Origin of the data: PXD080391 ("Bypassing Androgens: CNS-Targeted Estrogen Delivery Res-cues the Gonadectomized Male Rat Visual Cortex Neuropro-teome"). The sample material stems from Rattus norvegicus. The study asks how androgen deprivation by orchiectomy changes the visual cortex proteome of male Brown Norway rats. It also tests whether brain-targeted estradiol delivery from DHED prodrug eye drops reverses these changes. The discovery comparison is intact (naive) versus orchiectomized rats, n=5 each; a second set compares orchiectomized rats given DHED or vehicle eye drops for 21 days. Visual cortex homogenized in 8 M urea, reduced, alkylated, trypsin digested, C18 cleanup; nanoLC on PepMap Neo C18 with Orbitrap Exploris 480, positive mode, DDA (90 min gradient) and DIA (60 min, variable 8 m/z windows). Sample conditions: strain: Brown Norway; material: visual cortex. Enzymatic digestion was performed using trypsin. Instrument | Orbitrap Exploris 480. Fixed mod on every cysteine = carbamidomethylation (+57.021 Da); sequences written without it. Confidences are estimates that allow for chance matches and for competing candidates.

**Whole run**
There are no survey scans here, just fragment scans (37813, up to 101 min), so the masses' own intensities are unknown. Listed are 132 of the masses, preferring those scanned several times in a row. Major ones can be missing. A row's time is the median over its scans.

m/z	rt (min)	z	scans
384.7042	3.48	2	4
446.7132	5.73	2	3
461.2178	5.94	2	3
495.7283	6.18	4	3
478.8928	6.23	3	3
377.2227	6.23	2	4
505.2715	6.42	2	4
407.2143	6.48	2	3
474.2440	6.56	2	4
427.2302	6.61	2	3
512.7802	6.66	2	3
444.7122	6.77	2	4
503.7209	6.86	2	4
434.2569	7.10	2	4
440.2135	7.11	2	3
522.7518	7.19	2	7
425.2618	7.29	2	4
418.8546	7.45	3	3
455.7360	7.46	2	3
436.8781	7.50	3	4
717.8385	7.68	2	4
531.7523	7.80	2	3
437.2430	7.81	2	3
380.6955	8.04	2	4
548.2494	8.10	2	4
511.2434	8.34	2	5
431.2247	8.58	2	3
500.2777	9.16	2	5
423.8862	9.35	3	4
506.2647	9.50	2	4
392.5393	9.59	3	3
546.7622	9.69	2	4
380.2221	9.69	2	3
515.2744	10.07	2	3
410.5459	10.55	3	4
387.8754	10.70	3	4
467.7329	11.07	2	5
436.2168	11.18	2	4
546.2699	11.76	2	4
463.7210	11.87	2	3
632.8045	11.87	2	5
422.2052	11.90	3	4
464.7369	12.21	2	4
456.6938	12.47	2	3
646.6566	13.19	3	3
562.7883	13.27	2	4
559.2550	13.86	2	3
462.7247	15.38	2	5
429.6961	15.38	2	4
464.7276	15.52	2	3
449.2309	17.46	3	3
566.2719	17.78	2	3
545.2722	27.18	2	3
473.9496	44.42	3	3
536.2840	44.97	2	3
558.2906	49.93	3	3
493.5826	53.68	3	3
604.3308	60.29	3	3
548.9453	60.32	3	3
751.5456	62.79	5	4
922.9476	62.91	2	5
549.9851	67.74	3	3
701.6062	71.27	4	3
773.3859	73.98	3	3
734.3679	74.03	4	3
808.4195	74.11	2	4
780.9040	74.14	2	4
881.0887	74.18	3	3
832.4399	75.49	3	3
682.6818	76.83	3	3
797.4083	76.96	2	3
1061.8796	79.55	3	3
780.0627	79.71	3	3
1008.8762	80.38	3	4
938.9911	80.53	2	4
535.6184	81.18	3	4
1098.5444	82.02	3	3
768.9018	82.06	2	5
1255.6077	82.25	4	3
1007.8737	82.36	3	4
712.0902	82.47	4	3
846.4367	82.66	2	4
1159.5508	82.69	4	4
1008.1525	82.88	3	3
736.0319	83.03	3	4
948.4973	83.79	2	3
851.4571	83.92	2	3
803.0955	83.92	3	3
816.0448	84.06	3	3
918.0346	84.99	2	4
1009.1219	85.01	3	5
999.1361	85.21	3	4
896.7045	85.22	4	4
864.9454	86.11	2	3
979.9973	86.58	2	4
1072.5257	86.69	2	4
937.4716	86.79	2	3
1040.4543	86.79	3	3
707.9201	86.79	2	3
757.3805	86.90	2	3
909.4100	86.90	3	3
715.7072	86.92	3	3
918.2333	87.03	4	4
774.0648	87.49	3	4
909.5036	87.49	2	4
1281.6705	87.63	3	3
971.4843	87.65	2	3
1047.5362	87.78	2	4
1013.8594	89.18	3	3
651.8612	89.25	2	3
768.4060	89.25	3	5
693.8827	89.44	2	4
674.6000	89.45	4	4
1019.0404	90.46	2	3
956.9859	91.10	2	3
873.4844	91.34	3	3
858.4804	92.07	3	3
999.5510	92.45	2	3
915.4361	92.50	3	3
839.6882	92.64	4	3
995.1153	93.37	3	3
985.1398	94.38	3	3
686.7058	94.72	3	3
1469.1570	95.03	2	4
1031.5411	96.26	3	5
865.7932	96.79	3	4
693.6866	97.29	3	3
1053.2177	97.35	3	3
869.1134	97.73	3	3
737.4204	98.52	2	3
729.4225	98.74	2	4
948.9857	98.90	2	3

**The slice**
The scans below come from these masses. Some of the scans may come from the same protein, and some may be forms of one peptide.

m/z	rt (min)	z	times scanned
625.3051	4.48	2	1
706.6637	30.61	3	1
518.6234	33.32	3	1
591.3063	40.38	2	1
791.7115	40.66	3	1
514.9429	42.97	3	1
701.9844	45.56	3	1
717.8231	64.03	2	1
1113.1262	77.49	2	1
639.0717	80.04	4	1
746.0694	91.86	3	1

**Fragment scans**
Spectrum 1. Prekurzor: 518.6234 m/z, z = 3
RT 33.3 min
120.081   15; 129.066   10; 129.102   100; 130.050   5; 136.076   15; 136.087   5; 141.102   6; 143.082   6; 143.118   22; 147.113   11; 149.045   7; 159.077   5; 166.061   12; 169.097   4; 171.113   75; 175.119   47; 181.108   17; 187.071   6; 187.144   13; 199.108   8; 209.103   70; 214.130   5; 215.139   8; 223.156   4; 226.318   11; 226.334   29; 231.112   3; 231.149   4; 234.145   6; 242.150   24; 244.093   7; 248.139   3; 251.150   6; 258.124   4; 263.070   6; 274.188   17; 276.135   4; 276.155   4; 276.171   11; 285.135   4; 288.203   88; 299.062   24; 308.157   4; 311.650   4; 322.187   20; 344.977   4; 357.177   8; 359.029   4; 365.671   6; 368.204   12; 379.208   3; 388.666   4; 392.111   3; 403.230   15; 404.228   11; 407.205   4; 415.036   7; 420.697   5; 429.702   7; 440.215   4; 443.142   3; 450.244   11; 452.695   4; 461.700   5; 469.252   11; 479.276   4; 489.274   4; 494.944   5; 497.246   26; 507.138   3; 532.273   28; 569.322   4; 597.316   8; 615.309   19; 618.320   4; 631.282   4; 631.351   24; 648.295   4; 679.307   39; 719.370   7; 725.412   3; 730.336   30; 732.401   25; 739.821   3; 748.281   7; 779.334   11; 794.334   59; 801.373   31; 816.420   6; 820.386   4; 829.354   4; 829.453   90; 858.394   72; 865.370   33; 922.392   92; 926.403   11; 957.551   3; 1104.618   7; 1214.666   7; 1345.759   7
Annotated peaks: y1 +R at 175.119, y5 at 631.351, y6 +T at 732.401, y7 +P at 829.453, y8 +K at 957.551, y8²⁺ at 479.276, y9 +F at 1104.618, y11 +IQ at 1345.759, y12³⁺ +H at 494.944, b2 +AH at 209.103, b3 +I at 322.187, b4 +Q at 450.244, b5 +F at 597.316, b6 +K at 725.412, y10-H2O at 1214.666, a2 at 181.108, a5 at 569.322, internal HIQ at 379.208, internal QFK at 404.228, immonium F at 120.081
Match: AHIQFKPTLSQQR (99%)
From: Inter alpha-trypsin inhibitor, heavy chain 4 (Itih4, F7EYF5)
Likely also present: LGADM[+15.9949]EDLR, charge 2, m/z 518.24; its peaks: b2 at 171.113, b3 at 242.150, y2 at 288.203, b4 at 357.177, y3 at 403.230, y4 at 532.273, y5 at 679.307, b7 at 748.281, y6 at 794.334, y7 at 865.370, y8 at 922.392

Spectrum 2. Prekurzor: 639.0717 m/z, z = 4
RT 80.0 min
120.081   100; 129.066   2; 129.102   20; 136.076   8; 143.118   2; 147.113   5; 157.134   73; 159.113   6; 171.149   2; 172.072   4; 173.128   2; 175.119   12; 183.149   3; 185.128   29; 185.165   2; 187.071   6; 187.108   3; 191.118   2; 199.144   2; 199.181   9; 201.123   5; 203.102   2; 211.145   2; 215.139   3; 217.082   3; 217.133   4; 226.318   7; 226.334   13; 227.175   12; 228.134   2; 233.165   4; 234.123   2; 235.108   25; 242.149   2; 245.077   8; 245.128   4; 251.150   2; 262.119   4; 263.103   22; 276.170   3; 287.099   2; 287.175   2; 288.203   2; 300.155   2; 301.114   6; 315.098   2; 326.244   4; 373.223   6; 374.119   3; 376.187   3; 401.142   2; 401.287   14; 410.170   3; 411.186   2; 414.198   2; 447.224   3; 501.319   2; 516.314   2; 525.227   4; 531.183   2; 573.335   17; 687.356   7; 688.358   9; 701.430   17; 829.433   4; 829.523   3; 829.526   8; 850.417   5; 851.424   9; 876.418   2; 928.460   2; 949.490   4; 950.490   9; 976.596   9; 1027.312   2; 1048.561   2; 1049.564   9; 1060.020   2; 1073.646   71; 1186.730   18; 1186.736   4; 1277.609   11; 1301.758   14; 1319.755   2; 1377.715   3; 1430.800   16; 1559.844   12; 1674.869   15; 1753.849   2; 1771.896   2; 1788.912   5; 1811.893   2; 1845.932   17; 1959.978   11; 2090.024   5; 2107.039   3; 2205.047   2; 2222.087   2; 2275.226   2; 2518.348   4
Annotated peaks: y1 +R at 175.119, y2 +L at 288.203, y3 +I at 401.287, y4 +D at 516.314, y5 +G at 573.335, y5²⁺ at 287.175, y6 +K at 701.430, y7 +K at 829.526, y8 +F at 976.596, y9 +P at 1073.646, y10 +L at 1186.730, y11 +D at 1301.758, y12 +E at 1430.800, y13 +E at 1559.844, y14 +D at 1674.869, y15 +N at 1788.912, y16 +G at 1845.932, y17 +N at 1959.978, y18 +F at 2107.039, y19 +D at 2222.087, b2 +AL at 185.128, b4 +FD at 447.224, y14-NH3²⁺ at 829.433, y15-NH3 at 1771.896, y18-NH3 at 2090.024, y19-NH3 at 2205.047, a2 at 157.134, internal NG at 172.072, internal LP-CO at 183.149, internal IL-CO at 199.181, internal LP at 211.145, internal DE-CO at 217.082, internal PF-CO at 217.133, internal IL at 227.175, internal FN-CO at 234.123, internal FD-CO at 235.108, internal DE at 245.077, internal PF at 245.128, internal FN at 262.119, internal FD at 263.103, internal FK at 276.170, internal GND at 287.099, internal PFK at 373.223, internal DEE at 374.119, internal LFD at 376.187, internal NGND at 401.142, internal FDF at 410.170, internal PFKK at 501.319, immonium F at 120.081
Match: ALFDFNGNDEEDLPFKKGDILR (99%)
From: Adapter molecule crk (Crk, Q63768)

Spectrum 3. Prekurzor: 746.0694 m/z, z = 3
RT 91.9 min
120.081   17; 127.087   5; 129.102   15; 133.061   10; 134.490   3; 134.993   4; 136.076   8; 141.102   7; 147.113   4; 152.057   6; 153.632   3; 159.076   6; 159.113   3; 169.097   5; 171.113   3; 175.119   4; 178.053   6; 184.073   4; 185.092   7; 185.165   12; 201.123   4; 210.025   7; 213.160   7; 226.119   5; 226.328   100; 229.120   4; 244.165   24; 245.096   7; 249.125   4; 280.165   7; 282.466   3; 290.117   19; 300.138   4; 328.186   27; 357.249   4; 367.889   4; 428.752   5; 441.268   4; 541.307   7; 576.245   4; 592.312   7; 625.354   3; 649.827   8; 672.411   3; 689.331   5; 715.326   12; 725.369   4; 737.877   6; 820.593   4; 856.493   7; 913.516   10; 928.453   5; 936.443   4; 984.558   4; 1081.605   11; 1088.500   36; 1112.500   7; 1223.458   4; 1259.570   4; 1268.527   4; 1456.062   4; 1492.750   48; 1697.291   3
Annotated peaks: y1 +K at 147.113, y2 +P at 244.165, y3 +L at 357.249, y5²⁺ +AM at 280.165, y6 +L at 672.411, y8 +PS at 856.493, y8²⁺ at 428.752, y9 +G at 913.516, y10 +A at 984.558, y11 +P at 1081.605, y11²⁺ at 541.307, b2 +VL at 213.160, b3 +D at 328.186, b4 +L at 441.268, b6 +PS at 625.354, y1-H2O at 129.102, a2 at 185.165, internal PAG at 226.119
Match: VLDLPSLSSQDPAGPSLAMLPK (99%)
From: Inter alpha-trypsin inhibitor, heavy chain 4 (Itih4, F7EYF5)

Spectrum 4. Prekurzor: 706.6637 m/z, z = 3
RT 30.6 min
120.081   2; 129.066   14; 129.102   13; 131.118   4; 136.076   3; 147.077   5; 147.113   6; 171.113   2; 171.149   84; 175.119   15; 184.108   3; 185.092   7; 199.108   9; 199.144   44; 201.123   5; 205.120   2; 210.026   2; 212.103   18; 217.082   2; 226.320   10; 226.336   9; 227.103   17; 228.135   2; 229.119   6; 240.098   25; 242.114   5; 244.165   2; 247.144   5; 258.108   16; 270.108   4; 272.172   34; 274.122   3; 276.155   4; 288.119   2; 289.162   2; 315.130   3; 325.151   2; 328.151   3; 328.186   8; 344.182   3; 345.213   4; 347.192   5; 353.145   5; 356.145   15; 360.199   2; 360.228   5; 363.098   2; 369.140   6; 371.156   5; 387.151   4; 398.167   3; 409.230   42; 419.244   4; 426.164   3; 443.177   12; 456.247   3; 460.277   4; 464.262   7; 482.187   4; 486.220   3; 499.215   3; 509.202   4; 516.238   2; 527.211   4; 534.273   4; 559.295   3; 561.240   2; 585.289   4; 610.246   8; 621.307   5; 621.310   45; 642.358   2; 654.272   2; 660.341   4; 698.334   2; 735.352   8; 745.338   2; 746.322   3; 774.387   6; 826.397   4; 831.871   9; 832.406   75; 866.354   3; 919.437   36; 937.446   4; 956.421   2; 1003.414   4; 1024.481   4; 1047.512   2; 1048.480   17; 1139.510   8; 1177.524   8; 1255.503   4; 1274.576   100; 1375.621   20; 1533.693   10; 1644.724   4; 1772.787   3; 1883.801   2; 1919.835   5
Annotated peaks: y1 +R at 175.119, y2 +P at 272.172, y3 +H at 409.230, y3²⁺ at 205.120, y5 +PD at 621.310, y6 +N at 735.352, y7 +P at 832.406, y8 +S at 919.437, y9 +E at 1048.480, y10 +E at 1177.524, y11 +P at 1274.576, y12 +T at 1375.621, y14 +GT at 1533.693, y15²⁺ +E at 831.871, y17 +EQ at 1919.835, b2 +VV at 199.144, b3 +E at 328.186, b4 +Q at 456.247, b5 +E at 585.289, y15-H2O at 1644.724, y16-H2O at 1772.787, b8-H2O at 826.397, a2 at 171.149, internal TP-CO at 171.113, internal PN-CO at 184.108, internal SP at 185.092, internal TP at 199.108, internal VE-CO at 201.123, internal PN at 212.103, internal ES at 217.082, internal PE at 227.103, internal VE at 229.119, internal EQ-H2O at 240.098, internal EQ at 258.108, internal EGT-H2O at 270.108, internal EGT at 288.119, internal QEG at 315.130, internal TPE at 328.151, internal PEE at 356.145, internal EQE-H2O at 369.140, internal EQE at 387.151, internal PEES at 443.177, internal VEQE at 486.220, internal PNPDH at 561.240, internal PEESPN at 654.272
Match: VVEQEGTTPEESPNPDHPR (99%)
From: Inter alpha-trypsin inhibitor, heavy chain 4 (Itih4, F7EYF5)

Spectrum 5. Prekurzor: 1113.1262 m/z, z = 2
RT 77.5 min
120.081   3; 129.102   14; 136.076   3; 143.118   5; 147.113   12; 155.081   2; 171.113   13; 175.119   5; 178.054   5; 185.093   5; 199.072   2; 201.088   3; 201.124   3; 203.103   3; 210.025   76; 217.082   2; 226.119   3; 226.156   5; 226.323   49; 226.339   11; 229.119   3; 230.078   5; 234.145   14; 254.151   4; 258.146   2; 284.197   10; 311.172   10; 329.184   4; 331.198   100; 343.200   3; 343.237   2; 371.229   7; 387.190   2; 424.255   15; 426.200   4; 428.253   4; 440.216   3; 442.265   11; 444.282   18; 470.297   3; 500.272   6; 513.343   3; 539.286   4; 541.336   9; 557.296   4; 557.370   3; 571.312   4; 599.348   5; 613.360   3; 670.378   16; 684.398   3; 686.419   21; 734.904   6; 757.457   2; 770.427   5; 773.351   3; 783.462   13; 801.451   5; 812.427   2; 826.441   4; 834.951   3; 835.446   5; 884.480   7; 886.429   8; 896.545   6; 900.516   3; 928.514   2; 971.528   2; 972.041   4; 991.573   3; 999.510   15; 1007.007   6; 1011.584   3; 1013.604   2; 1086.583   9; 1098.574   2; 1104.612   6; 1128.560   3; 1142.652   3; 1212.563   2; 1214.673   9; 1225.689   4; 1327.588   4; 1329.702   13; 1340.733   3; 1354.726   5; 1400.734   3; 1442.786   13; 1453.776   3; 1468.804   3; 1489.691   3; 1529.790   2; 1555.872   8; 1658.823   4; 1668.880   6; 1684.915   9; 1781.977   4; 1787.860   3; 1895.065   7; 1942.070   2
Annotated peaks: y1 +K at 147.113, y2 +S at 234.145, y3 +P at 331.198, y4 +L at 444.282, y5 +L at 557.370, y10 at 1086.583, y11 +K at 1214.673, y12 +D at 1329.702, y13 +L at 1442.786, y14 +L at 1555.872, y15 +E at 1684.915, y18²⁺ +SAV at 971.528, b2 +AV at 171.113, b3 +L at 284.197, b4 +S at 371.229, b5 +A at 442.265, b6 +V at 541.336, b7 +E at 670.378, b8 +L at 783.462, b9 +L at 896.545, b13 at 1340.733, b14 +Q at 1468.804, b14²⁺ at 734.904, b15²⁺ +A at 770.427, b16 +E at 1668.880, b16²⁺ at 834.951, b17 +L at 1781.977, b18 +L at 1895.065, y1-H2O at 129.102, b5-H2O at 424.255, a2 at 143.118, a4 at 343.237, a6 at 513.343, parent-NH3²⁺ at 1104.612, internal PS at 185.093, internal AE at 201.088, internal LS at 201.124, internal VE at 229.119, internal SAV at 258.146, internal SAVE at 387.190, internal LLDK at 470.297, b16²⁺ 13C at 835.446
Match: AVLSAVELLDKSNQAELLPSK (99%)
From: Inter alpha-trypsin inhibitor, heavy chain 4 (Itih4, F7EYF5)

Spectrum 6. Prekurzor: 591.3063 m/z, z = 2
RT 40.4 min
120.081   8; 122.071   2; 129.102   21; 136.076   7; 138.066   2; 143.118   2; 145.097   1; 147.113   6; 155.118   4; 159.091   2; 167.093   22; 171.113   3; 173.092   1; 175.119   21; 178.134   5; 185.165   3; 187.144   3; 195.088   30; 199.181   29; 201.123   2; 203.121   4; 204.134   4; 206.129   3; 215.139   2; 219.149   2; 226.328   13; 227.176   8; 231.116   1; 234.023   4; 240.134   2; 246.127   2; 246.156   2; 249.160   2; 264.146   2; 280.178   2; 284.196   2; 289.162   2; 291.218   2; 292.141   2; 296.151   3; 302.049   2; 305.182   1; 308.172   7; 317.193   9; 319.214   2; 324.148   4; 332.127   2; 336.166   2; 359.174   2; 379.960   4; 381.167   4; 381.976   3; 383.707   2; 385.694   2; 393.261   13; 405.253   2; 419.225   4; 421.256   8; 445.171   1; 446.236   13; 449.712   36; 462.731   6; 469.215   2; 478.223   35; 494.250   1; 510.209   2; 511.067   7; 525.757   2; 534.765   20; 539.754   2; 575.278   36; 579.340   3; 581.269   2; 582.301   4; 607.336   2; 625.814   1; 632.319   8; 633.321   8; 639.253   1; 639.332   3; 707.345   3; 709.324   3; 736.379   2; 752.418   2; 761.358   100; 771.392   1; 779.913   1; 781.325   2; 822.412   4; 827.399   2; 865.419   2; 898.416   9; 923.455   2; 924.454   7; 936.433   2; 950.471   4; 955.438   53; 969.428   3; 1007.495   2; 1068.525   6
Annotated peaks: y1 +R at 175.119, y2 +A at 246.156, y3 +A at 317.193, y4 +E at 446.236, y5 +E at 575.278, y6 +W at 761.358, y7 +H at 898.416, y7²⁺ at 449.712, y8 +G at 955.438, y8²⁺ at 478.223, y9 +L at 1068.525, y9²⁺ at 534.765, b2 +LL at 227.176, b3 +G at 284.196, b4 +H at 421.256, b5 +W at 607.336, b6 +E at 736.379, b7 +E at 865.419, b9 +AA at 1007.495, y8-H2O²⁺ at 469.215, y9-H2O²⁺ at 525.757, a2 at 199.181, a4 at 393.261, a5 at 579.340, parent-H2O²⁺ at 582.301, internal LG-CO at 143.118, internal GH-CO at 167.093, internal LG at 171.113, internal GH at 195.088, internal HW-CO at 296.151, internal LGH at 308.172, internal HW at 324.148, internal GHW at 381.167, internal WEE at 445.171, internal LGHW at 494.250, internal GHWE at 510.209, immonium W at 159.091
Match: LLGHWEEAAR (99%)
From: Hsc70-interacting protein (St13, P50503)

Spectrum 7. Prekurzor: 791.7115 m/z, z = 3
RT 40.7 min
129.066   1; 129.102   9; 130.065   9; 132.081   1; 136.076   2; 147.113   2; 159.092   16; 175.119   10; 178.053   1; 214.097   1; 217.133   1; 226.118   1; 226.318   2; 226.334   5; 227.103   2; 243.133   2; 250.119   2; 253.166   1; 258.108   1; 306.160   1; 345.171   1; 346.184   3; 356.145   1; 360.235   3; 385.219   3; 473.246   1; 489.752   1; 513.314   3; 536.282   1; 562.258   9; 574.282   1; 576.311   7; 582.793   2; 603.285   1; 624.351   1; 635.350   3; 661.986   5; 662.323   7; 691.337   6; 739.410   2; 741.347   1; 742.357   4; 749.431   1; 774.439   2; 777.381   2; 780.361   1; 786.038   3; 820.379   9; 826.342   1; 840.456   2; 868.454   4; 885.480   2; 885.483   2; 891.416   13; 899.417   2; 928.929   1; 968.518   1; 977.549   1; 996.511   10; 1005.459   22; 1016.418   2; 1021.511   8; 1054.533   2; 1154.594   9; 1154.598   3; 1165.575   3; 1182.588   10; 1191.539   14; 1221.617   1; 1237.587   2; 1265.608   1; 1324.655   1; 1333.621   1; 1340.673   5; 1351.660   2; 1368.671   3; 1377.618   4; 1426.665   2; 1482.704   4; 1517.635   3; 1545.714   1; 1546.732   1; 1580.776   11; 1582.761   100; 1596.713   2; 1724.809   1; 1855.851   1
Annotated peaks: y1 +R at 175.119, y3 +GK at 360.235, y5 +SE at 576.311, y6 +D at 691.337, y7 +E at 820.379, y8 +A at 891.416, y9 +N at 1005.459, y10 +W at 1191.539, y11 +W at 1377.618, b3 +IRD at 385.219, b4 +K at 513.314, b6 +PE at 739.410, b7 +E at 868.454, b8 +Q at 996.511, b9 +W at 1182.588, b10 +W at 1368.671, b11 +N at 1482.704, b12²⁺ +A at 777.381, b14²⁺ +ED at 899.417, b2-NH3 at 253.166, b8-H2O²⁺ at 489.752, b9-H2O²⁺ at 582.793, a7 at 840.456, a8 at 968.518, a9 at 1154.594, a10 at 1340.673, parent-NH3³⁺ at 786.038, internal PEE at 356.145, immonium W at 159.092
Match: IRDKPEEQWWNAEDSEGKR (99%)
From: Adapter molecule crk (Crk, Q63768)

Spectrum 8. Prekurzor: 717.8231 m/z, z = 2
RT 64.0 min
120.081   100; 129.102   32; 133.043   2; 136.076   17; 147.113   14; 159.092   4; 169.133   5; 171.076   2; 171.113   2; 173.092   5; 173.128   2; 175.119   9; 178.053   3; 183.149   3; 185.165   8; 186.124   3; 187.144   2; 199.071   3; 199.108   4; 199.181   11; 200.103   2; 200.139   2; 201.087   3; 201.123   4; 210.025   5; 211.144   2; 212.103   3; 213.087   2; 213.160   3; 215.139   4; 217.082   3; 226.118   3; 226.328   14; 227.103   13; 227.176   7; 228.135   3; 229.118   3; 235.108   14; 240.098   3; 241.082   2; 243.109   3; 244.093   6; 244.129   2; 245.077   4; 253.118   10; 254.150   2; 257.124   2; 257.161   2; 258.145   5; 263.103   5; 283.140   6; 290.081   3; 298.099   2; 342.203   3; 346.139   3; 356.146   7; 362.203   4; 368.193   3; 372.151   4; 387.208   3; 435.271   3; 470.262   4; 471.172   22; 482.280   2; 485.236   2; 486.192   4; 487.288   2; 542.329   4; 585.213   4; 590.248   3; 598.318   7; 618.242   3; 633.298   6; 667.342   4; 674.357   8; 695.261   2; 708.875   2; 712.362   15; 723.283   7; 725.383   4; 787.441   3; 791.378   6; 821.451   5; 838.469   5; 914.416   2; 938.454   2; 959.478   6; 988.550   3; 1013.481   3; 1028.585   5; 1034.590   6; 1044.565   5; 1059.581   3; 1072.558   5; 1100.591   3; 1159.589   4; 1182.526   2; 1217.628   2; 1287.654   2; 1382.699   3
Annotated peaks: y2 +FS at 253.118, y6 at 723.283, b2 +LL at 227.176, b3 +D at 342.203, b4 +Q at 470.262, b5 +Q at 598.318, b6 +N at 712.362, b8 +PE at 938.454, b10 +ED at 1182.526, y2-H2O at 235.108, a2 at 199.181, internal PEE at 356.146, internal DQQ at 372.151, internal PEED at 471.172, internal LDQQ at 485.236, internal DQQN at 486.192, internal PEEDF at 618.242, immonium F at 120.081
Match: LLDQQNPEEDFS (99%)
From: Adapter molecule crk (Crk, Q63768)

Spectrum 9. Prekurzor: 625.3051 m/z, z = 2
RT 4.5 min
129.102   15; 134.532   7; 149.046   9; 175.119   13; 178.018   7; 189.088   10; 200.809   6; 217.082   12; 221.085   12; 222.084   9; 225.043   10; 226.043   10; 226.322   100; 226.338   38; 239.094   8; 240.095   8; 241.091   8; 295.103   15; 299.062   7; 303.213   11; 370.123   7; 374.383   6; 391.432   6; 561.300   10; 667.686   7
Annotated peaks: y1 +R at 175.119, y2 +K at 303.213, y4 +EE at 561.300, b2 +SE at 217.082, a2 at 189.088
Match: SEENTKEEKR (90%)
From: Hsc70-interacting protein (St13, P50503)

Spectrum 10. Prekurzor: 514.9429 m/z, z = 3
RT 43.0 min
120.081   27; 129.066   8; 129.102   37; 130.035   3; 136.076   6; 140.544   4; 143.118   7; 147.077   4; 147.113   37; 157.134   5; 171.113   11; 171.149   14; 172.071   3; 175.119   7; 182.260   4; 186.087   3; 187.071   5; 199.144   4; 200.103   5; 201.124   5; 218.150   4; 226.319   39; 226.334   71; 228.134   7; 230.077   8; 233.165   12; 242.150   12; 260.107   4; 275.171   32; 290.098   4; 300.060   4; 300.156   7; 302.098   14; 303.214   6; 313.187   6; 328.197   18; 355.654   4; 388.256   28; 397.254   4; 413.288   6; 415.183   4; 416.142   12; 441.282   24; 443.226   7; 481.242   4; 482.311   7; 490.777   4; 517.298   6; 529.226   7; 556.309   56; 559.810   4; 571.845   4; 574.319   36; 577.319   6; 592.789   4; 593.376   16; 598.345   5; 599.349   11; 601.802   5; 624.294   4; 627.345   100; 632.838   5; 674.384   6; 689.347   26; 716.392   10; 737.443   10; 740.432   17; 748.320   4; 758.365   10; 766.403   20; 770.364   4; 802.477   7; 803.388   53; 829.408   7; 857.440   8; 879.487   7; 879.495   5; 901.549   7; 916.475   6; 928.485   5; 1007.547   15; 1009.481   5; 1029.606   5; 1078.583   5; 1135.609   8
Annotated peaks: y1 +K at 147.113, y2 +Q at 275.171, y3 +L at 388.256, y4 +E at 517.298, y5 +G at 574.319, y6 +D at 689.347, y7 +N at 803.388, y8 +L at 916.475, b4 at 328.197, b5 +I at 441.282, b6 +D at 556.309, b7 +A at 627.345, b8 +L at 740.432, y1-H2O at 129.102, b3-H2O²⁺ at 120.081, a5 at 413.288, a7 at 599.349, internal GA at 129.066, internal DA at 187.071, internal GAA at 200.103, internal LN at 228.134, internal ND at 230.077, internal LQ at 242.150, internal AID at 300.156, internal DGE at 302.098, internal GAAI at 313.187, internal DGEL at 415.183, internal NDGE at 416.142
Match: KGAAIDALNDGELQK (99%)
From: Hsc70-interacting protein (St13, P50503)

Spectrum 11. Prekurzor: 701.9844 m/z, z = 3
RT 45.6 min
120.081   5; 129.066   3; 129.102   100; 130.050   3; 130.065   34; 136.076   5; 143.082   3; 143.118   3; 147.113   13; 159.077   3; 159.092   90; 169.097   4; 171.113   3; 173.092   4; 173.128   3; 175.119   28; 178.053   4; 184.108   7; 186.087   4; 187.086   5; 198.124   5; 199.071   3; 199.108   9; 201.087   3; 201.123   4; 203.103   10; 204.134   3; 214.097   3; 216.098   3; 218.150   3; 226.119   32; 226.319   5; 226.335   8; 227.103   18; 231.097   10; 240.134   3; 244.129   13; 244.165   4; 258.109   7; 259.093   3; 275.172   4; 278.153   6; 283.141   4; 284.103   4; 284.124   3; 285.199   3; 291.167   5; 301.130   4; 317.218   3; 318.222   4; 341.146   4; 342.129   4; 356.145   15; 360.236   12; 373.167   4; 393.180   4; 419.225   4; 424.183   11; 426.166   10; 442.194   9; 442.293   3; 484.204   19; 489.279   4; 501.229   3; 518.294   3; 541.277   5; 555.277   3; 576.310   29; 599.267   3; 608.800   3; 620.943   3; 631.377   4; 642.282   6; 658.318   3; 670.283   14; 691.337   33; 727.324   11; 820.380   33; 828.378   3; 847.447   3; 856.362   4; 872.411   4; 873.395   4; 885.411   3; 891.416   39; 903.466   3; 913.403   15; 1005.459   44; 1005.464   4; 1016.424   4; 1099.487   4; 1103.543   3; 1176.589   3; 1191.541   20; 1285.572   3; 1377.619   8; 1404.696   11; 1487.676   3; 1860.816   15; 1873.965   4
Against scan 7, this peptide measures about 269.18 Da lighter. The peaks in common include scan 7's y3, y5, y6, y7, y8, y9, y10 and y11. Moved by the same mass: scan 7's b4 to 244.129 (b2 here), b7 to 599.267 (b5 here), b8 to 727.324 (b6 here), b9 to 913.403 (b7 here), b10 to 1099.487 (b8 here).
Annotated peaks: y1 +R at 175.119, y3 +GK at 360.236, y4 +E at 489.279, y5 +S at 576.310, y6 +D at 691.337, y7 +E at 820.380, y8 +A at 891.416, y9 +N at 1005.459, y10 +W at 1191.541, y11 +W at 1377.619, y15 at 1860.816, y15³⁺ at 620.943, b2 +DK at 244.129, b5 +PEE at 599.267, b6 +Q at 727.324, b7 +W at 913.403, b8 +W at 1099.487, y12-H2O at 1487.676, b2-H2O at 226.119, b2-NH3 at 227.103, a7 at 885.411, internal AE-CO at 173.092, internal NA at 186.087, internal AE at 201.087, internal EE-CO at 231.097, internal EQ at 258.109, internal EE at 259.093, internal WN at 301.130, internal PEE at 356.145, internal WW at 373.167, internal PEEQ at 484.204, internal PEEQW at 670.283, internal PEEQWW at 856.362, immonium W at 159.092
Match: DKPEEQWWNAEDSEGKR (99%)
From: Adapter molecule crk (Crk, Q63768)

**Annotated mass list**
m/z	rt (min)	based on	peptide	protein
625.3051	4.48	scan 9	SEENTKEEKR	St13
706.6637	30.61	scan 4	VVEQEGTTPEESPNPDHPR	Itih4
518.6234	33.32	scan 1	AHIQFKPTLSQQR	Itih4
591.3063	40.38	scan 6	LLGHWEEAAR	St13
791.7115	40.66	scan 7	IRDKPEEQWWNAEDSEGKR	Crk
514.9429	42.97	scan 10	KGAAIDALNDGELQK	St13
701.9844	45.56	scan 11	DKPEEQWWNAEDSEGKR	Crk
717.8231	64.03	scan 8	LLDQQNPEEDFS	Crk
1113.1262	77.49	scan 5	AVLSAVELLDKSNQAELLPSK	Itih4
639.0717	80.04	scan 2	ALFDFNGNDEEDLPFKKGDILR	Crk
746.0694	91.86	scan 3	VLDLPSLSSQDPAGPSLAMLPK	Itih4

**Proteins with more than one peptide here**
- Scans 1, 3, 4 and 5: 4 peptides of Inter alpha-trypsin inhibitor, heavy chain 4 (Itih4, F7EYF5). These scans cover residues 211-223, 355-375 and 700-740 of its 933 residues.
- Scans 2, 7, 8 and 11: 4 peptides of Adapter molecule crk (Crk, Q63768). These scans cover residues 139-179 and 293-304 of its 304 residues.
- Scans 6, 9 and 10: 3 peptides of Hsc70-interacting protein (St13, P50503). These scans cover residues 51-60, 117-131 and 193-202 of its 368 residues.